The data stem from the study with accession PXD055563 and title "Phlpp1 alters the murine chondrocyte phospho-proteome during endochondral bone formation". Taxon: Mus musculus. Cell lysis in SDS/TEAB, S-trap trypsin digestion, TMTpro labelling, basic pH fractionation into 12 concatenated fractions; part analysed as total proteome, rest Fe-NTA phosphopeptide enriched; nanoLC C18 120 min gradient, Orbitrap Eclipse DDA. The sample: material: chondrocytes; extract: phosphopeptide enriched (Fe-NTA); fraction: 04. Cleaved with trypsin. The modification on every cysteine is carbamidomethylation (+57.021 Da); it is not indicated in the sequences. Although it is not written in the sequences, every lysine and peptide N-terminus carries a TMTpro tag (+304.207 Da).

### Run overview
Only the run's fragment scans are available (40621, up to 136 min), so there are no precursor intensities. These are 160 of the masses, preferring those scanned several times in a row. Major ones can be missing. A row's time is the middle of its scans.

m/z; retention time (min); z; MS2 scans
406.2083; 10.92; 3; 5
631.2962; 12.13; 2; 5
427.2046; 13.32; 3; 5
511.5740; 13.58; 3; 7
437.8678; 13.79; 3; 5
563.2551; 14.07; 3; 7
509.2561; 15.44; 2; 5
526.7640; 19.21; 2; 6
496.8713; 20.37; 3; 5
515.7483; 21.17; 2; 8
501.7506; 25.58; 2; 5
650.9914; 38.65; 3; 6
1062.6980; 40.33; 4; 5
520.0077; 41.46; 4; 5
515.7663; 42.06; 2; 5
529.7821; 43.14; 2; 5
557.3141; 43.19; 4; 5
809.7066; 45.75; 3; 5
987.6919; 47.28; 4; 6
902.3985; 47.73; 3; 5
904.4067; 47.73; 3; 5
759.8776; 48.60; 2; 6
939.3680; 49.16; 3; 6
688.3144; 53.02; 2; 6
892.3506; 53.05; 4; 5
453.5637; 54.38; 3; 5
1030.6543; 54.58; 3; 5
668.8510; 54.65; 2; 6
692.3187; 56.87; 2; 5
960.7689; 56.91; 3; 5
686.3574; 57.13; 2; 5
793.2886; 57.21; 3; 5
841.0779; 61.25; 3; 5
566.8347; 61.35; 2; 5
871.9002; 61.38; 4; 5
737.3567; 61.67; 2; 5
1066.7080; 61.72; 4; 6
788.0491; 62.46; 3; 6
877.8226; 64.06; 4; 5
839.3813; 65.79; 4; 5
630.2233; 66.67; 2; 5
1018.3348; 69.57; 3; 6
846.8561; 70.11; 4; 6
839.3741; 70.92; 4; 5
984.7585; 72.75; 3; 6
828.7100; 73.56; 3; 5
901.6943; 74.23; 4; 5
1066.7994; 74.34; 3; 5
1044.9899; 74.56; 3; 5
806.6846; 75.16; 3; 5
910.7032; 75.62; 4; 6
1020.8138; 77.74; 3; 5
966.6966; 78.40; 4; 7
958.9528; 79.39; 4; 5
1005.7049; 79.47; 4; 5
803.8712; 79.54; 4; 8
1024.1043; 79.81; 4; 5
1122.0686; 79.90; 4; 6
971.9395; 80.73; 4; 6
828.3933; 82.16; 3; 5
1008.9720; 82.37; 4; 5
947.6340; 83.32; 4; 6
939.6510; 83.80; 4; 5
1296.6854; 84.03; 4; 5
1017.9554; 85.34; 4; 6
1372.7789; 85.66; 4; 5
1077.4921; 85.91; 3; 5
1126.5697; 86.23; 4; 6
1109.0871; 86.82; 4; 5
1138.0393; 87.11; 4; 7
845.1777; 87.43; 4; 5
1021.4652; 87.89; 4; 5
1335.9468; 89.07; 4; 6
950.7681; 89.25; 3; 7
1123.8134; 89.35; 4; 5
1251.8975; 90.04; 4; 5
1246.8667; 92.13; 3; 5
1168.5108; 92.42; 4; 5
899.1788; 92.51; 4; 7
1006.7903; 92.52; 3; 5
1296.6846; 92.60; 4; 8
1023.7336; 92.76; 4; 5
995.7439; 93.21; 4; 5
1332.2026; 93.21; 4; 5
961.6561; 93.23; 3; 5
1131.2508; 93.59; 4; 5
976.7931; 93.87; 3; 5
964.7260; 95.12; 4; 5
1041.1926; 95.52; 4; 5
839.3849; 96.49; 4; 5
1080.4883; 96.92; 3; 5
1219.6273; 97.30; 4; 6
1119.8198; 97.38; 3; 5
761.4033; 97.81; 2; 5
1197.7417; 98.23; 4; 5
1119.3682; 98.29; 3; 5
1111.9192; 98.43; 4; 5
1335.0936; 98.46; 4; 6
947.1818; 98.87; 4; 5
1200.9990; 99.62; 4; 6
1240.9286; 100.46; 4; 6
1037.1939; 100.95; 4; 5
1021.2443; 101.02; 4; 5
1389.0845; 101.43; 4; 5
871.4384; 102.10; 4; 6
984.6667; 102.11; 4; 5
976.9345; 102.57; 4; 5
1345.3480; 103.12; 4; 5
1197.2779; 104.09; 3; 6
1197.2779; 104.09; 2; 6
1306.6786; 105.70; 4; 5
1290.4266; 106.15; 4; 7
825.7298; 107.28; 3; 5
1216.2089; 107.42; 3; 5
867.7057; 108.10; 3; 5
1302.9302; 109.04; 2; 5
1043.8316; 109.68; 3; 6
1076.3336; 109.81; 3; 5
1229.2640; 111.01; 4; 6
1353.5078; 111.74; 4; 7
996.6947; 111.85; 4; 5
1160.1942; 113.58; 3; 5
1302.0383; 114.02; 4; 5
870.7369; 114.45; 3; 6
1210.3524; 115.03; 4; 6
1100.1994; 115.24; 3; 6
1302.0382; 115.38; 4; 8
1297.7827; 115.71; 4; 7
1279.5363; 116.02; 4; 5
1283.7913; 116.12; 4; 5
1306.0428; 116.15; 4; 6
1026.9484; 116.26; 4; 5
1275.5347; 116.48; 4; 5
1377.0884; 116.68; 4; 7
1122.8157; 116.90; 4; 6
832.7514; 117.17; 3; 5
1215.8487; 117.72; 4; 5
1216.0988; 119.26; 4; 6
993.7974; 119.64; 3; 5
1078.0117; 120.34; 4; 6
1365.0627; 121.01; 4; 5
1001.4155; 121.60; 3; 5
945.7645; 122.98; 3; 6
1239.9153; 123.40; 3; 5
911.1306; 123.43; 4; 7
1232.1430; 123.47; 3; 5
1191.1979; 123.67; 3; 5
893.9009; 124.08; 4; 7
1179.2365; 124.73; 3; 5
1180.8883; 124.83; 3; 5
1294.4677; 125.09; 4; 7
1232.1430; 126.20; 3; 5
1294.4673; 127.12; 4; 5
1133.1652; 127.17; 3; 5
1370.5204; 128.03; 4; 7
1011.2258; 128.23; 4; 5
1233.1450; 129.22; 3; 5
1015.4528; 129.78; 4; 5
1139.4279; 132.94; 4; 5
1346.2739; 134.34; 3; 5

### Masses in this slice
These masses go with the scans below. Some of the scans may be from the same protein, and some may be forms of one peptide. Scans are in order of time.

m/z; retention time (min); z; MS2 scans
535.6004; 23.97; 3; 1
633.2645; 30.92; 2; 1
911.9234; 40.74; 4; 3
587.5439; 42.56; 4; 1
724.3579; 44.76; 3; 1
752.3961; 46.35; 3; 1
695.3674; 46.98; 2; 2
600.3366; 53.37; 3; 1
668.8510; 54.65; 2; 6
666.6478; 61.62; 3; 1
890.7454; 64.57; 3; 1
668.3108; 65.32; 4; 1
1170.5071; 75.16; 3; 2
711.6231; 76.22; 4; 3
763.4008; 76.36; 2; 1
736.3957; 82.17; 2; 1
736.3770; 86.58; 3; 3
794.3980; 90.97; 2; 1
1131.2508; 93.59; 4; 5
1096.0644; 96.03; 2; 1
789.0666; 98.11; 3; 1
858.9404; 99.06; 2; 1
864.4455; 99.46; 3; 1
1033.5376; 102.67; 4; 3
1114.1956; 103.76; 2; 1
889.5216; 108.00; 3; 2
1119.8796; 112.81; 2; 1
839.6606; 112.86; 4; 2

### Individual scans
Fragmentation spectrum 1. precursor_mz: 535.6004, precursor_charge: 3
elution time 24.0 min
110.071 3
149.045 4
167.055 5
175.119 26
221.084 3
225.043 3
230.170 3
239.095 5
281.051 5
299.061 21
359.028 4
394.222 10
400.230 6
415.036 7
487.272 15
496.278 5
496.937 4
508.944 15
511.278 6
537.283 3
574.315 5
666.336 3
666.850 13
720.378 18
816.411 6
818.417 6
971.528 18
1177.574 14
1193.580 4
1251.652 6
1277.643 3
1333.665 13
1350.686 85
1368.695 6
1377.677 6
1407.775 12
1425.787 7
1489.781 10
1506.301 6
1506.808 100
Peak annotations:
175.119: y1+ +R
720.378: y6+
537.283: y10-H3PO4++
574.315: b3-H3PO4+
394.222: b5-H3PO4++
511.278: b7-H3PO4++
666.850: b10-H3PO4++
110.071: imm. H
Proposed peptide: ES[Phospho]AGRPHPVDR
ID confidence: 99%

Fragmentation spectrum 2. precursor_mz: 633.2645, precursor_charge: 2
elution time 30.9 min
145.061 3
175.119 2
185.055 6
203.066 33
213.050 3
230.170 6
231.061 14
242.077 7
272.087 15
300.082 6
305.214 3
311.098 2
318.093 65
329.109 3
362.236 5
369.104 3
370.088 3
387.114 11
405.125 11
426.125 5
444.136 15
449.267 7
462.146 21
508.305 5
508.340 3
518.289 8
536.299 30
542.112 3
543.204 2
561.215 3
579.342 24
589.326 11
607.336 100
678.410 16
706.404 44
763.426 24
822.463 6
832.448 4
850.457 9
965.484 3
Peak annotations:
362.236: b1+ +G
449.267: b2+ +S
536.299: b3+ +S
607.336: b4+ +A
706.404: b5+ +V
763.426: b6+ +G
850.457: b7+ +S
965.484: b8+ +D
203.066: y2-H3PO4+
318.093: y3-H3PO4+
405.125: y4-H3PO4+
462.146: y5-H3PO4+
542.112: y5-H2O+
561.215: y6-H3PO4+
518.289: b3-H2O+
589.326: b4-H2O+
832.448: b7-H2O+
508.305: a3+
579.342: a4+
678.410: a5+
822.463: a7+
145.061: int. GS
305.214: intact tag
Proposed peptide: GSSAVGSDS[Phospho]D
ID confidence: 99%

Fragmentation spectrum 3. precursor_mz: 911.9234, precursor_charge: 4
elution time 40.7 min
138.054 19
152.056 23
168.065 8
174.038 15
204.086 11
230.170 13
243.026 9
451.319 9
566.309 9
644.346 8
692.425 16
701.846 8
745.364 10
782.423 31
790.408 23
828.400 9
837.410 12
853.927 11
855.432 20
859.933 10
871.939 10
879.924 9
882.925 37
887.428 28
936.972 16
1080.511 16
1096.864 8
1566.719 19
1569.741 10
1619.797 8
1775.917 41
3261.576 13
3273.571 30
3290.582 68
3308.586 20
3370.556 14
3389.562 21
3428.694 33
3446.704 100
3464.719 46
Peak annotations:
451.319: y1+ +K
692.425: y4+ +PGS
782.423: y13++
1775.917: y15+ +PD
566.309: b3+ +SSS
1080.511: b9-H3PO4+
887.428: precursor-H3PO4++++
Proposed peptide: SSSPS[Phospho]SSSSPSRSPS[Phospho]PDSAASRPQSSPGSK
ID confidence: 15%
Runners-up: SSSPSSSSS[Phospho]PSRSPS[Phospho]PDSAASRPQSSPGSK, 10%; SSSPSS[Phospho]SSSPSRSPS[Phospho]PDSAASRPQSSPGSK, 5%; anything else, 70%
Positional isomers that this scan does not fully resolve.

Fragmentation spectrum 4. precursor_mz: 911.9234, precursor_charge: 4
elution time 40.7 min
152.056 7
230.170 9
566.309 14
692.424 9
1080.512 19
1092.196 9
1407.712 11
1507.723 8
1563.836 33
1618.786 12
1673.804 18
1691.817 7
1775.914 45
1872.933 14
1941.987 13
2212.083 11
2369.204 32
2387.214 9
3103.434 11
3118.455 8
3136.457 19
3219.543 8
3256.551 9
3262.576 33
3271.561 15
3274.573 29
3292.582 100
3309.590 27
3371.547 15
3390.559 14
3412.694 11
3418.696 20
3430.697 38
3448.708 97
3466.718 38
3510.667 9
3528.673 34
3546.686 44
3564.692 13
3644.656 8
Peak annotations:
692.424: y4+
1563.836: y13+
1775.914: y15+ +PD
566.309: b3+ +SSS
1941.987: y17-H3PO4+
2369.204: y21-H3PO4+
1080.512: b9-H3PO4+
1507.723: b13-H3PO4+
3644.656: precursor+
Proposed peptide: SSSPS[Phospho]SSSSPSRSPS[Phospho]PDSAASRPQSSPGSK
ID confidence: 15%
Runners-up: SSSPSSSSS[Phospho]PSRSPS[Phospho]PDSAASRPQSSPGSK, 10%; SSSPSS[Phospho]SSSPSRSPS[Phospho]PDSAASRPQSSPGSK, 5%; anything else, 70%
Positional isomers that this scan does not fully resolve.

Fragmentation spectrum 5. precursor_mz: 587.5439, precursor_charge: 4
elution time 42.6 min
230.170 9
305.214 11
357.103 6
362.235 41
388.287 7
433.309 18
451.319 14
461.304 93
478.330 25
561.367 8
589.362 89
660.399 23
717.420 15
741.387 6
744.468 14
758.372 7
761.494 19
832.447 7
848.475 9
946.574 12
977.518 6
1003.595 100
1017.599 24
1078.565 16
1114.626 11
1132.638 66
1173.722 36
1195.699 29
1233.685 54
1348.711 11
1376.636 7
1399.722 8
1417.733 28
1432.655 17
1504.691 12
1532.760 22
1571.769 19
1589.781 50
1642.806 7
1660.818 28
Peak annotations:
451.319: y1+ +K
761.494: y4+ +PGR
946.574: y6+ +GQ
1003.595: y7+ +G
1132.638: y8+ +E
1233.685: y9+ +T
1348.711: y10+ +D
362.235: b1+ +G
461.304: b2+ +V
589.362: b3+ +Q
660.399: b4+ +A
717.420: b5+ +G
832.447: b6+ +N[Deamidated]
744.468: y4-NH3+
1114.626: y8-H2O+
1417.733: y11-H3PO4+
1532.760: y12-H3PO4+
1589.781: y13-H3PO4+
1660.818: y14-H3PO4+
433.309: a2+
561.367: a3+
305.214: intact tag
Proposed peptide: GVQAGN[Deamidated]S[Phospho]DTEGGQPGRK
ID confidence: 90%

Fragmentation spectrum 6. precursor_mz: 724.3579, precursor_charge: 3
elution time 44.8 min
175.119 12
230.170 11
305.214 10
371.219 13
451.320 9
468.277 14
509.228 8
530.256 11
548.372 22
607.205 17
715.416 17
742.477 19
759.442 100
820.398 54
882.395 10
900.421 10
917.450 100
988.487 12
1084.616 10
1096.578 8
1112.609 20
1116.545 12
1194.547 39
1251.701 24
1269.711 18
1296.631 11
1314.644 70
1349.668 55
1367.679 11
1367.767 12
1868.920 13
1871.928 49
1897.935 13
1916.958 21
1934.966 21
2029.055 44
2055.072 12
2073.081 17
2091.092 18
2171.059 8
Peak annotations:
175.119: y1+ +R
820.398: y8+
917.450: y9+ +P
988.487: y10+ +A
1116.545: y12+ +GA
1314.644: y14+ +PT
900.421: y9-NH3+
1296.631: y14-H2O+
759.442: b4-H3PO4+
2171.059: precursor+
305.214: intact tag
Proposed peptide: RNTT[Phospho]PTGAAPPAGMTSTR
ID confidence: 85%
Runners-up: anything else, 15%

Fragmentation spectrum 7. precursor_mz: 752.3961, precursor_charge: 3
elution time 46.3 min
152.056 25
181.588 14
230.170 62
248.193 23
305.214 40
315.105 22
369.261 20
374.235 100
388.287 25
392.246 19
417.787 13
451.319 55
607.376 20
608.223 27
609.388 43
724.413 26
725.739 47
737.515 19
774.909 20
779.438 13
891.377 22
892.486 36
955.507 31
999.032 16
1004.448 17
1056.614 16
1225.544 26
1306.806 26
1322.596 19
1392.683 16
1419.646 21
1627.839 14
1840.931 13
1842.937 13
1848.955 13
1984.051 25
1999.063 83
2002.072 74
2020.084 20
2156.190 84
Peak annotations:
451.319: y1+ +K
609.388: y3+ +GT
724.413: y4+ +D
607.376: y6++ +GK
779.438: y9++ +NTE
892.486: y11++ +PE
774.909: b9-H3PO4++
305.214: intact tag
Proposed peptide: S[Phospho]PENTEGKDGTK
ID confidence: 98%

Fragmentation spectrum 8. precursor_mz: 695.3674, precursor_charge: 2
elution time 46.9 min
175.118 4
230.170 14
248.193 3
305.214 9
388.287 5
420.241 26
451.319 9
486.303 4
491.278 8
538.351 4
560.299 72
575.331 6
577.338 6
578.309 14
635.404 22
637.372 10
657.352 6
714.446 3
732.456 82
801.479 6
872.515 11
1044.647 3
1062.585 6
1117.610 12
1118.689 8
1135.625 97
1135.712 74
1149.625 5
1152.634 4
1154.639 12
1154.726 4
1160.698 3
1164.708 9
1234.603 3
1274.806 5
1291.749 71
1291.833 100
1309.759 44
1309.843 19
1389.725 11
Peak annotations:
451.319: y1+ +K
538.351: y2+ +S
635.404: y3+ +P
732.456: y4+ +P
420.241: b1+ +D
491.278: b2+ +A
714.446: y4-H2O+
801.479: y5-H3PO4+
872.515: y6-H3PO4+
560.299: b3-H3PO4+
657.352: b4-H3PO4+
1389.725: precursor+
305.214: intact tag
Proposed peptide: DAS[Phospho]PPSK
ID confidence: 99%

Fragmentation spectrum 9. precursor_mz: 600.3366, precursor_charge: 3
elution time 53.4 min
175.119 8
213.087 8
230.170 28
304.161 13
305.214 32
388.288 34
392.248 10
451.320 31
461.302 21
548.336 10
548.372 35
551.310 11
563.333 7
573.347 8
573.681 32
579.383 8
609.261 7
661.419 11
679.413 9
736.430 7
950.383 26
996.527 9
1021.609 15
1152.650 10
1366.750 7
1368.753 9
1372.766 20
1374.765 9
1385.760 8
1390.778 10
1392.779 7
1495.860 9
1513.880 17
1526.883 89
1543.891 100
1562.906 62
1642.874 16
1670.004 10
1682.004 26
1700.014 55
Peak annotations:
451.320: y1+ +K
548.372: y2+ +P
679.413: y3+ +M
305.214: intact tag
Proposed peptide: KESS[Phospho]MPK
ID confidence: 45%
Runners-up: KES[Phospho]SMPK, 45%
Positional isomers that this scan does not fully resolve.

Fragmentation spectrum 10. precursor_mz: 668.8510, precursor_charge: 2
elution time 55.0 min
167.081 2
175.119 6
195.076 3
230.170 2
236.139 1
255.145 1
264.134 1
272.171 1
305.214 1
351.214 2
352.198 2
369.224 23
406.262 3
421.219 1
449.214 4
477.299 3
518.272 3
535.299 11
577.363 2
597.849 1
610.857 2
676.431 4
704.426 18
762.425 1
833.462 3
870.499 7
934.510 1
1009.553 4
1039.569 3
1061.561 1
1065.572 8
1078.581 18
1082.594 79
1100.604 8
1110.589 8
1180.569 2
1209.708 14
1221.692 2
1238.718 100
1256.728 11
Peak annotations:
175.119: y1+ +R
272.171: y2+ +P
369.224: y3+ +P
406.262: b1+ +T
477.299: b2+ +A
704.426: b4+ +QV
255.145: y2-NH3+
351.214: y3-H2O+
352.198: y3-NH3+
535.299: y5-H3PO4+
762.425: y7-H3PO4+
833.462: y8-H3PO4+
870.499: b6-H3PO4+
577.363: a3+
676.431: a4+
305.214: intact tag
Proposed peptide: TAQVPS[Phospho]PPR
ID confidence: 99%

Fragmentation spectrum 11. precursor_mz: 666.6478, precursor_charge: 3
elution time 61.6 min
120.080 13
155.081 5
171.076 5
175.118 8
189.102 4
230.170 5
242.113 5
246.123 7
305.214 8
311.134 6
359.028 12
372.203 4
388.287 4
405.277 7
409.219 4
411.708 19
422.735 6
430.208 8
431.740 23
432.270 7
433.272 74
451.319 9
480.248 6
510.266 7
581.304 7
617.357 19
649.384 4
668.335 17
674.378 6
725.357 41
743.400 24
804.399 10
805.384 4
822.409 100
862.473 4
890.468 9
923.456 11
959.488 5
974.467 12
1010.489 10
Peak annotations:
175.118: y1+ +R
409.219: y3+ +YA
510.266: y4+ +T
581.304: y5+ +A
668.335: y6+ +S
725.357: y7+ +G
822.409: y8+ +P
411.708: y8++
923.456: y9+ +T
1010.489: y10+ +S
433.272: b1+ +Q
617.357: b3+ +PS
674.378: b4+ +G
804.399: y8-H2O+
805.384: y8-NH3+
743.400: b5-H3PO4+
890.468: b6-H3PO4+
405.277: a1+
155.081: int. PG
242.113: int. PSG
120.080: imm. F
305.214: intact tag
Proposed peptide: QPSGS[Phospho]FSTPGSATYAR
ID confidence: 95%

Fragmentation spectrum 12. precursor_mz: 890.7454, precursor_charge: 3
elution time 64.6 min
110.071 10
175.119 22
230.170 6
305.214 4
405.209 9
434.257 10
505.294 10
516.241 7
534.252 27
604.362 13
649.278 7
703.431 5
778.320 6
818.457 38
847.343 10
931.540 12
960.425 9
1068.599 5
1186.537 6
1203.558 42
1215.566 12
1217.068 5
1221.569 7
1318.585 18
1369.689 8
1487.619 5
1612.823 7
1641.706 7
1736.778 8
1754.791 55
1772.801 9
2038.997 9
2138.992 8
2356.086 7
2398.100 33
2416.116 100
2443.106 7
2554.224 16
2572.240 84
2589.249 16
Peak annotations:
175.119: y1+ +R
405.209: y3+ +TE
534.252: y4+ +E
649.278: y5+ +D
778.320: y6+ +E
434.257: b1+ +E
505.294: b2+ +A
604.362: b3+ +V
703.431: b4+ +V
818.457: b5+ +D
931.540: b6+ +L
1068.599: b7+ +H
1369.689: b10+ +ADD
1612.823: b12+ +SR
516.241: y4-H2O+
847.343: y7-H3PO4+
960.425: y8-H3PO4+
1203.558: y10-H3PO4+
1318.585: y11-H3PO4+
1641.706: y14-H3PO4+
1754.791: y15-H3PO4+
2138.992: y19-H3PO4+
2038.997: b16-H3PO4+
110.071: imm. H
305.214: intact tag
Proposed peptide: EAVVDLHADDSRIS[Phospho]EDETER
ID confidence: 98%

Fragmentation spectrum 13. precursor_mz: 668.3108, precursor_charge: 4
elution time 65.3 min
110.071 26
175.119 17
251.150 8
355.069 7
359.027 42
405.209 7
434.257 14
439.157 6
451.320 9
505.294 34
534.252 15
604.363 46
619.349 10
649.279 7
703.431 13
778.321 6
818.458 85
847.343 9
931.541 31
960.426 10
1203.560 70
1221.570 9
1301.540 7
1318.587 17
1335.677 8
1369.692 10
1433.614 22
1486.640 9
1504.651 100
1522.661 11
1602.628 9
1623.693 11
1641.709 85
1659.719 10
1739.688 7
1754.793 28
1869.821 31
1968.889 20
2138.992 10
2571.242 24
Same neutral mass as scan 12, in a different charge state. Shared peaks include that scan's b5+, b6+, b10+, y1+, y3+, y4+, y5+ and y6+.
Peak annotations:
175.119: y1+ +R
405.209: y3+ +TE
534.252: y4+ +E
649.279: y5+ +D
778.321: y6+ +E
1301.540: y10+
1602.628: y13+ +ADD
1739.688: y14+ +H
434.257: b1+ +E
505.294: b2+ +A
604.363: b3+ +V
703.431: b4+ +V
818.458: b5+ +D
931.541: b6+ +L
1369.692: b10+
847.343: y7-H3PO4+
960.426: y8-H3PO4+
1203.560: y10-H3PO4+
1318.587: y11-H3PO4+
1433.614: y12-H3PO4+
1504.651: y13-H3PO4+
1641.709: y14-H3PO4+
1754.793: y15-H3PO4+
1869.821: y16-H3PO4+
1968.889: y17-H3PO4+
2138.992: y19-H3PO4+
251.150: int. LH
439.157: int. HADD
110.071: imm. H
Proposed peptide: EAVVDLHADDSRIS[Phospho]EDETER
ID confidence: 95%
Runners-up: EAVVDLHADDS[Phospho]RISEDETER, 5%
Positional isomers that this scan does not fully resolve.

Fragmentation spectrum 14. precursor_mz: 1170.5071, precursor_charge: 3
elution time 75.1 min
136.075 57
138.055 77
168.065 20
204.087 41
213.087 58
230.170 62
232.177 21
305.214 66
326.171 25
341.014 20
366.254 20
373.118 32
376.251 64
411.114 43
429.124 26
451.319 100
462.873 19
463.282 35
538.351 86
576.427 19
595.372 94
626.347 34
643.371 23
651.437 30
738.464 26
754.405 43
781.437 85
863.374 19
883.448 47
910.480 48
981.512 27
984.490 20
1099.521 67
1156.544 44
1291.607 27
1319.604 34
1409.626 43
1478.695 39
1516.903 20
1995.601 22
Peak annotations:
451.319: y1+ +K
538.351: y2+ +S
595.372: y3+ +G
781.437: y5+ +GE
910.480: y6+ +E
981.512: y7+ +A
376.251: b1+ +A
463.282: b2+ +S
626.347: b3+ +Y
754.405: b4+ +Q
883.448: b5+ +E
984.490: b6+ +T
1099.521: b7+ +D
1156.544: b8+ +G
1319.604: b9+ +Y
1478.695: y12-H3PO4+
1291.607: a9+
213.087: int. PD
326.171: int. PDL
373.118: int. CPD
136.075: imm. Y
305.214: intact tag
Proposed peptide: ASYQETDGYCPDLEPSDS[Phospho]EAEGEGSK
ID confidence: 50%
Runners-up: ASYQETDGYCPDLEPS[Phospho]DSEAEGEGSK, 45%
Positional isomers that this scan does not fully resolve.

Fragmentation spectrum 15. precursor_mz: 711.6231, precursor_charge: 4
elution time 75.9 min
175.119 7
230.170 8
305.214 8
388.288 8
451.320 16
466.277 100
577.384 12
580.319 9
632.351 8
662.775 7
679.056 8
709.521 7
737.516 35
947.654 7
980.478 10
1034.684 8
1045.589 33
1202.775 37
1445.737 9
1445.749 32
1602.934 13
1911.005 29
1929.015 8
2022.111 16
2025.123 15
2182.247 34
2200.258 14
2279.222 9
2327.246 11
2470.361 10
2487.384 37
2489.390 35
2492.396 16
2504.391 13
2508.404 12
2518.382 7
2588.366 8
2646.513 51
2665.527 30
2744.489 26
Peak annotations:
175.119: y1+ +R
466.277: y4+ +PPP
737.516: b1+ +K
947.654: b3+ +PL
1034.684: b4+ +S
632.351: y6-H3PO4+
1045.589: y10-H3PO4+
1445.749: y14-H3PO4+
1202.775: b6-H3PO4+
1602.934: b10-H3PO4+
709.521: a1+
305.214: intact tag
Proposed peptide: KPLSVS[Phospho]PSTDGLRSPS[Phospho]PPPR
ID confidence: 75%
Runners-up: KPLSVS[Phospho]PSTDGLRS[Phospho]PSPPPR, 10%; anything else, 15%
Positional isomers that this scan does not fully resolve.

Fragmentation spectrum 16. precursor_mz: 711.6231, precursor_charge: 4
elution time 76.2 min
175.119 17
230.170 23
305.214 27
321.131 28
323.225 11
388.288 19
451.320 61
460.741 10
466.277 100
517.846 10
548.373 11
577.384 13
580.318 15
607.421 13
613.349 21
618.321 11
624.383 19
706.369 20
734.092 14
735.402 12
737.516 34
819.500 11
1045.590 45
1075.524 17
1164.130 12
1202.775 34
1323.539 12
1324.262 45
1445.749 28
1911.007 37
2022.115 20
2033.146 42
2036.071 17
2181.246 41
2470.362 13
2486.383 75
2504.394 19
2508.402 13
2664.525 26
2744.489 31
Peak annotations:
175.119: y1+ +R
466.277: y4+ +PPP
737.516: b1+ +K
517.846: b4++ +PLS
1045.590: y10-H3PO4+
1445.749: y14-H3PO4+
1202.775: b6-H3PO4+
305.214: intact tag
Proposed peptide: KPLSVS[Phospho]PSTDGLRSPS[Phospho]PPPR
ID confidence: 70%
Runners-up: KPLSVS[Phospho]PSTDGLRS[Phospho]PSPPPR, 15%; anything else, 15%
Positional isomers that this scan does not fully resolve.

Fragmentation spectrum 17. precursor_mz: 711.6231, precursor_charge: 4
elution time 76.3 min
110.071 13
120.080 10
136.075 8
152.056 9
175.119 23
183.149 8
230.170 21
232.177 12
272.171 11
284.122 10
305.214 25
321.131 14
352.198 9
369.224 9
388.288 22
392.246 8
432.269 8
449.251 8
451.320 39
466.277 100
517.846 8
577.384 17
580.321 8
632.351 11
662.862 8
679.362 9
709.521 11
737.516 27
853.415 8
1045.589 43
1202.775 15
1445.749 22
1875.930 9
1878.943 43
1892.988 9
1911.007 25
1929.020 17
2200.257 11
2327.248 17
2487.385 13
Peak annotations:
175.119: y1+ +R
272.171: y2+ +P
369.224: y3+ +P
466.277: y4+ +P
737.516: b1+ +K
517.846: b4++ +PLS
352.198: y3-NH3+
449.251: y4-NH3+
632.351: y6-H3PO4+
1045.589: y10-H3PO4+
1445.749: y14-H3PO4+
1202.775: b6-H3PO4+
709.521: a1+
305.214: intact tag
Proposed peptide: KPLSVS[Phospho]PSTDGLRSPS[Phospho]PPPR
ID confidence: 70%
Runners-up: KPLSVS[Phospho]PSTDGLRS[Phospho]PSPPPR, 15%; anything else, 15%
Positional isomers that this scan does not fully resolve.

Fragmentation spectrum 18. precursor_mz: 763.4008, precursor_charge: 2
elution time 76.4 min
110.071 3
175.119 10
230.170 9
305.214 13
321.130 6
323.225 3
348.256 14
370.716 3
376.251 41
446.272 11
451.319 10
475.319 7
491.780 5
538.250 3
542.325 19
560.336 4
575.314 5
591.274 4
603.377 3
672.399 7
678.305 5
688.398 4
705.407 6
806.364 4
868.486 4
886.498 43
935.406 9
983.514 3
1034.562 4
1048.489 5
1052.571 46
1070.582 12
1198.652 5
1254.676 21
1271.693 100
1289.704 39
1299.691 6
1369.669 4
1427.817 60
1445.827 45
Peak annotations:
175.119: y1+ +R
446.272: y4+ +LAS
575.314: y5+ +E
688.398: y6+ +L
886.498: y8+ +PT
376.251: b1+ +A
868.486: y8-H2O+
1052.571: y10-H3PO4+
542.325: b3-H3PO4+
348.256: a1+
305.214: intact tag
Proposed peptide: APS[Phospho]PTLELASR
ID confidence: 98%

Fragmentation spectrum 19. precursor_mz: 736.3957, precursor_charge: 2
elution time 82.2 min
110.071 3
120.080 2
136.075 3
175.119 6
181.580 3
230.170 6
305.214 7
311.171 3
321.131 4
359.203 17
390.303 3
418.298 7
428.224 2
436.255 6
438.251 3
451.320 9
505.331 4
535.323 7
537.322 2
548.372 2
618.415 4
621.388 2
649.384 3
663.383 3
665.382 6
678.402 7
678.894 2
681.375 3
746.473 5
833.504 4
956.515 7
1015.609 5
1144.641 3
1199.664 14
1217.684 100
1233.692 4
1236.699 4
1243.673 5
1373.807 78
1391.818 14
Peak annotations:
175.119: y1+ +R
359.203: y3+ +PS
418.298: b1+ +L
505.331: b2+ +S
618.415: b3+ +L
746.473: b4+ +Q
833.504: b5+ +S
428.224: y4-H3PO4+
956.515: y9-H3PO4+
1015.609: b7-H3PO4+
390.303: a1+
305.214: intact tag
Proposed peptide: LSLQSIS[Phospho]PSR
ID confidence: 99%

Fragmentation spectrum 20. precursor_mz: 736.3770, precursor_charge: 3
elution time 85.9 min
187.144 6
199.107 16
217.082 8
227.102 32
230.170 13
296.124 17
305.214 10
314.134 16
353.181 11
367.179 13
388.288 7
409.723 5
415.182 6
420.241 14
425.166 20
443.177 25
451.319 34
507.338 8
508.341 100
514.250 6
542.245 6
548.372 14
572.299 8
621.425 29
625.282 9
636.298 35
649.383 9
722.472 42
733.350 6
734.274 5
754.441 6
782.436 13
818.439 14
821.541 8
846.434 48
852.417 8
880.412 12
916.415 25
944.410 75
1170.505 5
Peak annotations:
451.319: y1+ +K
508.341: y2+ +G
621.425: y3+ +L
722.472: y4+ +T
821.541: y5+ +V
420.241: b1+ +D
734.274: b3+ +M[Oxidation]S[Phospho]
944.410: b5+ +PL
1170.505: b7+ +PE
636.298: b3-H3PO4+
733.350: b4-H3PO4+
846.434: b5-H3PO4+
880.412: b5-CH4SO+
916.415: a5+
199.107: int. PE-CO
217.082: int. ES
227.102: int. PE
296.124: int. PES-H2O
314.134: int. PES
443.177: int. PESE
542.245: int. PESEV
305.214: intact tag
Proposed peptide: DM[Oxidation]S[Phospho]PLPESEVTLGK
ID confidence: 99%

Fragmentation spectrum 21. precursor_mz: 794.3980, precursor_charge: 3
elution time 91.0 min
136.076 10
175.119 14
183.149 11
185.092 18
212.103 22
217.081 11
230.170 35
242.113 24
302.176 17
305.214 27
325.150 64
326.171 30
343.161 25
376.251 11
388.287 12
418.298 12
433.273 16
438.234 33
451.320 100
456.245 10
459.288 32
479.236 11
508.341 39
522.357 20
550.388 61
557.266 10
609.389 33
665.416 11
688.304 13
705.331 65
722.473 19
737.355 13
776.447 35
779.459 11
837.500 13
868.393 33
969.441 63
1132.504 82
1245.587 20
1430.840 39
Peak annotations:
451.320: y1+ +K
508.341: y2+ +G
609.389: y3+ +T
722.473: y4+ +L
837.500: y5+ +D
376.251: b1+ +A
557.266: b2+ +T[Phospho]
459.288: b2-H3PO4+
737.355: b4-H2O+
326.171: int. PLD
305.214: intact tag
Proposed peptide: AT[Phospho]PTM[Oxidation]SEESPLDLTGK
ID confidence: 90%

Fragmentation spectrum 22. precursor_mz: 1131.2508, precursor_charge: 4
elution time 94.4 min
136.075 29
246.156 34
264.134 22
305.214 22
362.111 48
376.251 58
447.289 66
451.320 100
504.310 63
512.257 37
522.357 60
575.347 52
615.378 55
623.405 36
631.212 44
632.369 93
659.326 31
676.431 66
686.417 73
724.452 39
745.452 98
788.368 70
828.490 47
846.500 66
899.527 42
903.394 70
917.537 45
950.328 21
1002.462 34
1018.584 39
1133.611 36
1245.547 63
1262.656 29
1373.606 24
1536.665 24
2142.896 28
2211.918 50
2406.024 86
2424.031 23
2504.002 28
Peak annotations:
246.156: y2+ +AR
512.257: y4+ +HE
659.326: y5+ +F
788.368: y6+ +E
903.394: y7+ +D
1002.462: y8+ +V
1245.547: y10+ +DQ
1373.606: y11+ +Q
1536.665: y12+ +Y
2142.896: y18+
2504.002: y21+ +PPS[Phospho]
376.251: b1+ +A
504.310: b2+ +Q
575.347: b3+ +A
632.369: b4+ +G
745.452: b5+ +L
846.500: b6+ +T
917.537: b7+ +A
1018.584: b8+ +T
1133.611: b9+ +D
1262.656: b10+ +E
2211.918: y19-H3PO4+
2406.024: y21-H3PO4+
828.490: b6-H2O+
899.527: b7-H2O+
362.111: int. PPS[Phospho]
631.212: int. PPS[Phospho]PGD
136.075: imm. Y
305.214: intact tag
Proposed peptide: AQAGLTATDENEDDLGLPPS[Phospho]PGDSSYYQDQVDEFHEAR
ID confidence: 95%

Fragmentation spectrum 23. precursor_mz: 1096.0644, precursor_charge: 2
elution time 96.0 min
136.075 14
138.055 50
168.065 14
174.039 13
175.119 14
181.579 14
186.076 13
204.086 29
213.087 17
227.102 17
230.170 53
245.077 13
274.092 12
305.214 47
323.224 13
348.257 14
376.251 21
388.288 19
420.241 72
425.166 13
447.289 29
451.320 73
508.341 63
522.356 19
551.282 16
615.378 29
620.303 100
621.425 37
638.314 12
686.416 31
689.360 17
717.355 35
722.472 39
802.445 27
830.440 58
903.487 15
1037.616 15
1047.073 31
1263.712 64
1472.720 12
Compared with scan 20, the neutral mass is about 15.99 Da lighter. Recurring here: scan 20's b1+, y1+, y2+, y3+ and y4+.
Peak annotations:
451.320: y1+ +K
508.341: y2+ +G
621.425: y3+ +L
722.472: y4+ +T
1037.616: y7+ +SEV
1263.712: y9+ +PE
420.241: b1+ +D
551.282: b2+ +M
620.303: b3-H3PO4+
717.355: b4-H3PO4+
830.440: b5-H3PO4+
1472.720: b11-H3PO4+
1047.073: precursor-H3PO4++
227.102: int. PE
305.214: intact tag
Proposed peptide: DMS[Phospho]PLPESEVTLGK
ID confidence: 99%

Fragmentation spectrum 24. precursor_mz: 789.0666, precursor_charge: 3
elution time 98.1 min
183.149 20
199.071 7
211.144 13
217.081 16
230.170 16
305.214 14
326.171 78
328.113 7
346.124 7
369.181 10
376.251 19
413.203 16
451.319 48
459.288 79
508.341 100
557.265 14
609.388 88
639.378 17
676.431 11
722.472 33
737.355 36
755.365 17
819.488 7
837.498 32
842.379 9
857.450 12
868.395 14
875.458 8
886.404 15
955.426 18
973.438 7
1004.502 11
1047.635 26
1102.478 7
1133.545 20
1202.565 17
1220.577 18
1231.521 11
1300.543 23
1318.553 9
Against scan 21, the neutral mass is about 15.99 Da lighter. The peaks in common include scan 21's b1+, b2+, y1+, y2+, y3+, y4+ and y5+.
Peak annotations:
451.319: y1+ +K
508.341: y2+ +G
609.388: y3+ +T
722.472: y4+ +L
837.498: y5+ +D
1047.635: y7+ +PL
376.251: b1+ +A
557.265: b2+ +T[Phospho]
755.365: b4+ +PT
886.404: b5+ +M
973.438: b6+ +S
1102.478: b7+ +E
1231.521: b8+ +E
1318.553: b9+ +S
819.488: y5-H2O+
459.288: b2-H3PO4+
737.355: b4-H2O+
868.395: b5-H2O+
875.458: b6-H3PO4+
955.426: b6-H2O+
1004.502: b7-H3PO4+
1133.545: b8-H3PO4+
1220.577: b9-H3PO4+
1300.543: b9-H2O+
183.149: int. PL-CO
199.071: int. SE-H2O
211.144: int. PL
217.081: int. SE
326.171: int. PLD
328.113: int. SEE-H2O
346.124: int. SEE
413.203: int. SPLD
305.214: intact tag
Proposed peptide: AT[Phospho]PTMSEESPLDLTGK
ID confidence: 99%

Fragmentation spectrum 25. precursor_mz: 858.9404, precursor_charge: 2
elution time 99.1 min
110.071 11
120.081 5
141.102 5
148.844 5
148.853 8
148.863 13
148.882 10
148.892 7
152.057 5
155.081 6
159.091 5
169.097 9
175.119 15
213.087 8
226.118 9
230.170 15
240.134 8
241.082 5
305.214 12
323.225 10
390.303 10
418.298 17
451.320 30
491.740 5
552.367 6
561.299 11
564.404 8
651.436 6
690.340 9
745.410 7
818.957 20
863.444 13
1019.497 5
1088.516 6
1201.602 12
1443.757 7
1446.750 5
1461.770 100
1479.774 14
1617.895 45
Peak annotations:
175.119: y1+ +R
561.299: y5+
690.340: y6+ +E
1019.497: y9+ +LSE
418.298: b1+ +I
1088.516: y10-H3PO4+
1201.602: y11-H3PO4+
390.303: a1+
305.214: intact tag
Proposed peptide: ILS[Phospho]LSEEGSLER
ID confidence: 90%
Runners-up: ILSLS[Phospho]EEGSLER, 5%
Positional isomers that this scan does not fully resolve.

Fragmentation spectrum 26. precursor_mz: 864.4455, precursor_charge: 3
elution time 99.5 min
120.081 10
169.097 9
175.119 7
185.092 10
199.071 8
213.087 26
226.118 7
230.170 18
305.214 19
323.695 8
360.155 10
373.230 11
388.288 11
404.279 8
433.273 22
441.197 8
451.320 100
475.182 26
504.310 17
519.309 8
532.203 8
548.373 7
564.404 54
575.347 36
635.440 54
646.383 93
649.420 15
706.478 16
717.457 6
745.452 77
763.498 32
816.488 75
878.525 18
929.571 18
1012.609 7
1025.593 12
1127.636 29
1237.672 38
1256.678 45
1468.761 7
Peak annotations:
451.320: y1+ +K
564.404: y2+ +L
635.440: y3+ +A
706.478: y4+ +A
763.498: y5+ +G
878.525: y6+ +D
1025.593: y7+ +F
1237.672: y9+ +PD
433.273: b1+ +Q
504.310: b2+ +A
575.347: b3+ +A
646.383: b4+ +A
745.452: b5+ +V
816.488: b6+ +A
929.571: b7+ +L
1012.609: b8-H3PO4+
1127.636: b9-H3PO4+
1256.678: b10-H3PO4+
1468.761: b12-H3PO4+
717.457: a5+
185.092: int. PD-CO
213.087: int. PD
360.155: int. PDF
475.182: int. PDFD
532.203: int. PDFDG
120.081: imm. F
305.214: intact tag
Proposed peptide: QAAAVALT[Phospho]DEPDFDGAALK
ID confidence: 99%

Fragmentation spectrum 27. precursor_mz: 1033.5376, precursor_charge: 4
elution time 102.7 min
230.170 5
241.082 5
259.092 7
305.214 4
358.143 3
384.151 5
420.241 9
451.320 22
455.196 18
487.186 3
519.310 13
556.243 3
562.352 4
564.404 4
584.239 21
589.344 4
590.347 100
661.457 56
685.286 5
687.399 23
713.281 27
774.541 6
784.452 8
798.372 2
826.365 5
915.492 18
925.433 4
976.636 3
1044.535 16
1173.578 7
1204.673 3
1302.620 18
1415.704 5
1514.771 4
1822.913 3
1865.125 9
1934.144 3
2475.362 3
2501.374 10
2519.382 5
Peak annotations:
451.320: y1+ +K
564.404: y2+ +I
661.457: y3+ +P
774.541: y4+ +L
976.636: y6+ +TT
1865.125: y11+
420.241: b1+ +D
519.310: b2+ +V
590.347: b3+ +A
687.399: b4+ +P
784.452: b5+ +P
915.492: b6+ +M
1044.535: b7+ +E
1173.578: b8+ +E
1302.620: b9+ +E
1415.704: b10+ +I
1514.771: b11+ +V
1934.144: y12-H3PO4+
2519.382: y18-H3PO4+
562.352: a3+
241.082: int. EE-H2O
259.092: int. EE
358.143: int. PME
384.151: int. PGND
455.196: int. PPME
487.186: int. PMEE
584.239: int. PPMEE
713.281: int. PPMEEE
305.214: intact tag
Proposed peptide: DVAPPMEEEIVPGNDTTS[Phospho]PKETETTLPIK
ID confidence: 90%
Runners-up: DVAPPMEEEIVPGNDT[Phospho]TSPKETETTLPIK, 5%
Positional isomers that this scan does not fully resolve.

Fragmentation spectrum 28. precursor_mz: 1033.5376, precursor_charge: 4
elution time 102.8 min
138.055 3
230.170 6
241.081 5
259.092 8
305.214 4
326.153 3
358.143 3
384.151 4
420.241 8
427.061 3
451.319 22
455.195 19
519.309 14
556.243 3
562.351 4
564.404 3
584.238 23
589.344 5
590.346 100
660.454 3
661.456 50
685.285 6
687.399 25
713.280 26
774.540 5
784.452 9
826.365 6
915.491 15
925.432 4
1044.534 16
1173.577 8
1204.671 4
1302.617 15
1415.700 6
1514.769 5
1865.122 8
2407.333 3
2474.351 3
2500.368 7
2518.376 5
The same precursor as scan 27 and at about the same time. The peaks in common include that scan's b9+, b10+, b11+, y1+, y2+, y3+, y4+ and y11+.
Peak annotations:
451.319: y1+ +K
564.404: y2+ +I
661.456: y3+ +P
774.540: y4+ +L
1865.122: y11+
420.241: b1+ +D
519.309: b2+ +V
590.346: b3+ +A
687.399: b4+ +P
784.452: b5+ +P
915.491: b6+ +M
1044.534: b7+ +E
1173.577: b8+ +E
1302.617: b9+ +E
1415.700: b10+ +I
1514.769: b11+ +V
562.351: a3+
241.081: int. EE-H2O
259.092: int. EE
326.153: int. PPM
358.143: int. PME
384.151: int. PGND
455.195: int. PPME
584.238: int. PPMEE
713.280: int. PPMEEE
305.214: intact tag
Proposed peptide: DVAPPMEEEIVPGNDTTS[Phospho]PKETETTLPIK
ID confidence: 75%
Runners-up: DVAPPMEEEIVPGNDT[Phospho]TSPKETETTLPIK, 10%; DVAPPMEEEIVPGNDTT[Phospho]SPKETETTLPIK, 10%
Positional isomers that this scan does not fully resolve.

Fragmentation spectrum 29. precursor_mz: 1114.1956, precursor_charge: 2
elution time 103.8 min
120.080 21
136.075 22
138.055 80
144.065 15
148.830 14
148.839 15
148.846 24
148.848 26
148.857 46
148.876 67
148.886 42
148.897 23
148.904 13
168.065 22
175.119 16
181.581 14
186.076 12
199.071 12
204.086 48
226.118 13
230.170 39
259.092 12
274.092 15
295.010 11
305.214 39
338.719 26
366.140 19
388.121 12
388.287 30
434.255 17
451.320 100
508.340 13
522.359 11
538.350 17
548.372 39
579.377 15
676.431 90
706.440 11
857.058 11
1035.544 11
Peak annotations: -
Proposed peptide: no reliable match

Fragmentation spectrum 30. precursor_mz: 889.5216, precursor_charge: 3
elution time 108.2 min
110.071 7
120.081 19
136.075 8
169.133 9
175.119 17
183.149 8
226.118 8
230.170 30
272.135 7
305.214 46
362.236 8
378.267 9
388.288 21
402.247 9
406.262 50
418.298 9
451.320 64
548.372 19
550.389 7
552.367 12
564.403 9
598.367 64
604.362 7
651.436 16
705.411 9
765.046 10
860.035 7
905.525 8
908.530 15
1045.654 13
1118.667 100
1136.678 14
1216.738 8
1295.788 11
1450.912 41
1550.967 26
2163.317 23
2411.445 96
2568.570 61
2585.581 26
Peak annotations:
175.119: y1+ +R
402.247: y3+ +LN
598.367: y5+ +PV
406.262: b1+ +T
604.362: b3+ +PT
705.411: b4+ +T
905.525: b6+ +LS
1450.912: b8+ +IK
272.135: y2-NH3+
908.530: y9-H3PO4+
1118.667: y11-H3PO4+
1550.967: y12-H3PO4+
2163.317: y18-H3PO4+
378.267: a1+
305.214: intact tag
Proposed peptide: TPTTLSIKPLGAIS[Phospho]PVLNR
ID confidence: 99%

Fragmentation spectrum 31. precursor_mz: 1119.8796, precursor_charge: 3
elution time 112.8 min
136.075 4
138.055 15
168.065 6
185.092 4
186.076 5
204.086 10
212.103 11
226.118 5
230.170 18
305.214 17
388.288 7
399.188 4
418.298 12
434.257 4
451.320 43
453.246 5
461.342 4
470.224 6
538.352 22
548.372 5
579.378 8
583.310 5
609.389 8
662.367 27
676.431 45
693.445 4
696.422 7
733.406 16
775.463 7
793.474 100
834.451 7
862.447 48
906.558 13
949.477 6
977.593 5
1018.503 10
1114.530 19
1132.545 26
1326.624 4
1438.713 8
Peak annotations:
451.320: y1+ +K
538.352: y2+ +S
609.389: y3+ +A
696.422: y4+ +S
793.474: y5+ +P
906.558: y6+ +L
977.593: y7+ +A
418.298: b1+ +L
662.367: b3+ +ED
733.406: b4+ +A
862.447: b5+ +E
949.477: b6+ +S
775.463: y5-H2O+
1018.503: b7-H3PO4+
1132.545: b8-H3PO4+
834.451: a5+
185.092: int. PS
212.103: int. NP
453.246: int. PNLQ
305.214: intact tag
Proposed peptide: LEDAESS[Phospho]NPNLQSLLS[Phospho]TDALPSASK via the M+2 peak
ID confidence: 40%
Runners-up: LEDAESS[Phospho]NPNLQS[Phospho]LLSTDALPSASK via the M+2 peak, 25%; LEDAESS[Phospho]NPNLQSLLST[Phospho]DALPSASK via the M+2 peak, 15%; LEDAESSNPNLQS[Phospho]LLS[Phospho]TDALPSASK via the M+2 peak, 5%
Positional isomers that this scan does not fully resolve.

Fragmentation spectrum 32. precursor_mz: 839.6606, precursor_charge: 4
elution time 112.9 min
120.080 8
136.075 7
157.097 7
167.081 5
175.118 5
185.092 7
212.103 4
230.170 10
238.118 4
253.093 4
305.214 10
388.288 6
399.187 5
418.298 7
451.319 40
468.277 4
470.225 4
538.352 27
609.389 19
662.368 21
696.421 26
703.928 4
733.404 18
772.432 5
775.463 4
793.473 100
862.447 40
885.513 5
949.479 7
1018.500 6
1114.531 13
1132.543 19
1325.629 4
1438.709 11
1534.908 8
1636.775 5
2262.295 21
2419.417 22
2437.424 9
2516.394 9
Peak annotations:
451.319: y1+ +K
538.352: y2+ +S
609.389: y3+ +A
696.421: y4+ +S
793.473: y5+ +P
418.298: b1+ +L
662.368: b3+ +ED
733.404: b4+ +A
862.447: b5+ +E
949.479: b6+ +S
775.463: y5-H2O+
1018.500: b7-H3PO4+
1132.543: b8-H3PO4+
157.097: int. PS-CO
167.081: int. PS-H2O
185.092: int. PS
212.103: int. NP
305.214: intact tag
Proposed peptide: LEDAESS[Phospho]NPNLQS[Phospho]LLSTDALPSASK
ID confidence: 35%
Runners-up: LEDAESS[Phospho]NPNLQSLLS[Phospho]TDALPSASK, 30%; LEDAESS[Phospho]NPNLQSLLST[Phospho]DALPSASK, 15%; LEDAESSNPNLQS[Phospho]LLS[Phospho]TDALPSASK, 5%
Positional isomers that this scan does not fully resolve.

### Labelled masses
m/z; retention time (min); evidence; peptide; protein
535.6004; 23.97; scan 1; ES[Phospho]AGRPHPVDR; Sipa1l3
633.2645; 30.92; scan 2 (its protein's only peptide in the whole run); GSSAVGSDS[Phospho]D; Ints3 (rests on one peptide)
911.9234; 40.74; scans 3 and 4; SSSPS[Phospho]SSSSPSRSPS[Phospho]PDSAASRPQSSPGSK (only a guess); a variant or close relative of Acin1, if the peptide is right
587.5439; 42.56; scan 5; GVQAGN[Deamidated]S[Phospho]DTEGGQPGRK; Acin1
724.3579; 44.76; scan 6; RNTT[Phospho]PTGAAPPAGMTSTR; Map4
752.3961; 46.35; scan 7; S[Phospho]PENTEGKDGTK; Hmgn3
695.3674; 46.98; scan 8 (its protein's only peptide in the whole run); DAS[Phospho]PPSK; Daxx (rests on one peptide)
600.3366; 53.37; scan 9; KESS[Phospho]MPK (site uncertain); Acin1
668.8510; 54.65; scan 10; TAQVPS[Phospho]PPR; Acin1
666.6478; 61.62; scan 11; QPSGS[Phospho]FSTPGSATYAR; Sipa1l3
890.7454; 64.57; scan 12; EAVVDLHADDSRIS[Phospho]EDETER; Acin1
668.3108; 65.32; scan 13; EAVVDLHADDSRIS[Phospho]EDETER (site uncertain); Acin1
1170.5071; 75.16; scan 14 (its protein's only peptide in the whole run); ASYQETDGYCPDLEPSDS[Phospho]EAEGEGSK (site uncertain); Jade3 (rests on one peptide)
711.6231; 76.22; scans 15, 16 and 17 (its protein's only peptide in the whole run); KPLSVS[Phospho]PSTDGLRSPS[Phospho]PPPR (site uncertain); Sorbs2 (or a close relative) (rests on one peptide)
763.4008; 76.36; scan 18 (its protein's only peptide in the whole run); APS[Phospho]PTLELASR; Kctd12 (rests on one peptide)
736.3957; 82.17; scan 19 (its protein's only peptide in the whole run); LSLQSIS[Phospho]PSR; Ddias (rests on one peptide)
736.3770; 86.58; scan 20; DM[Oxidation]S[Phospho]PLPESEVTLGK; Map4
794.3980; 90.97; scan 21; AT[Phospho]PTM[Oxidation]SEESPLDLTGK; Sipa1l3
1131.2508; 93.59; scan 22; AQAGLTATDENEDDLGLPPS[Phospho]PGDSSYYQDQVDEFHEAR; Utp3
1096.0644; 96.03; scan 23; DMS[Phospho]PLPESEVTLGK; Map4
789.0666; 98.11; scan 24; AT[Phospho]PTMSEESPLDLTGK; Sipa1l3
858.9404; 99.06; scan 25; ILS[Phospho]LSEEGSLER (site uncertain); Rapgef2
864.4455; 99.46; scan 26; QAAAVALT[Phospho]DEPDFDGAALK; Utp3
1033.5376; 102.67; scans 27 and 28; DVAPPMEEEIVPGNDTTS[Phospho]PKETETTLPIK (site uncertain); Map4
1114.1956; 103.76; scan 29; unknown; -
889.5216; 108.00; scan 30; TPTTLSIKPLGAIS[Phospho]PVLNR; Pdzd8
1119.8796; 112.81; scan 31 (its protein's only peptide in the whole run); LEDAESS[Phospho]NPNLQSLLS[Phospho]TDALPSASK via the M+2 peak (site uncertain); Asf1a (rests on one peptide)
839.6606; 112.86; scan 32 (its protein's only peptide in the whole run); LEDAESS[Phospho]NPNLQS[Phospho]LLSTDALPSASK (site uncertain); Asf1a (rests on one peptide)

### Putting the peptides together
- Scans 1, 11, 21 and 24: 3 peptides of Signal-induced proliferation-associated 1-like protein 3 (Sipa1l3, G3X9J0). These scans cover residues 1150-1165, 1343-1353 and 1697-1712 of its 1776 residues.
- Scans 5, 9, 10, 12 and 13: 4 peptides of Apoptotic chromatin condensation inducer in the nucleus (Acin1, Q9JIX8). These scans cover residues 812-818, 832-848, 885-904 and 998-1006 of its 1338 residues. Scans 3 and 4 may belong here too.
- Scans 6, 20, 23, 27 and 28: 3 peptides of Microtubule-associated protein 4 (Map4, P27546). These scans cover residues 328-356, 473-486 and 844-861 of its 1125 residues.
- Scans 22 and 26: 2 peptides of Something about silencing protein 10 (Utp3, Q9JI13). These scans cover residues 18-55 and 349-367 of its 469 residues.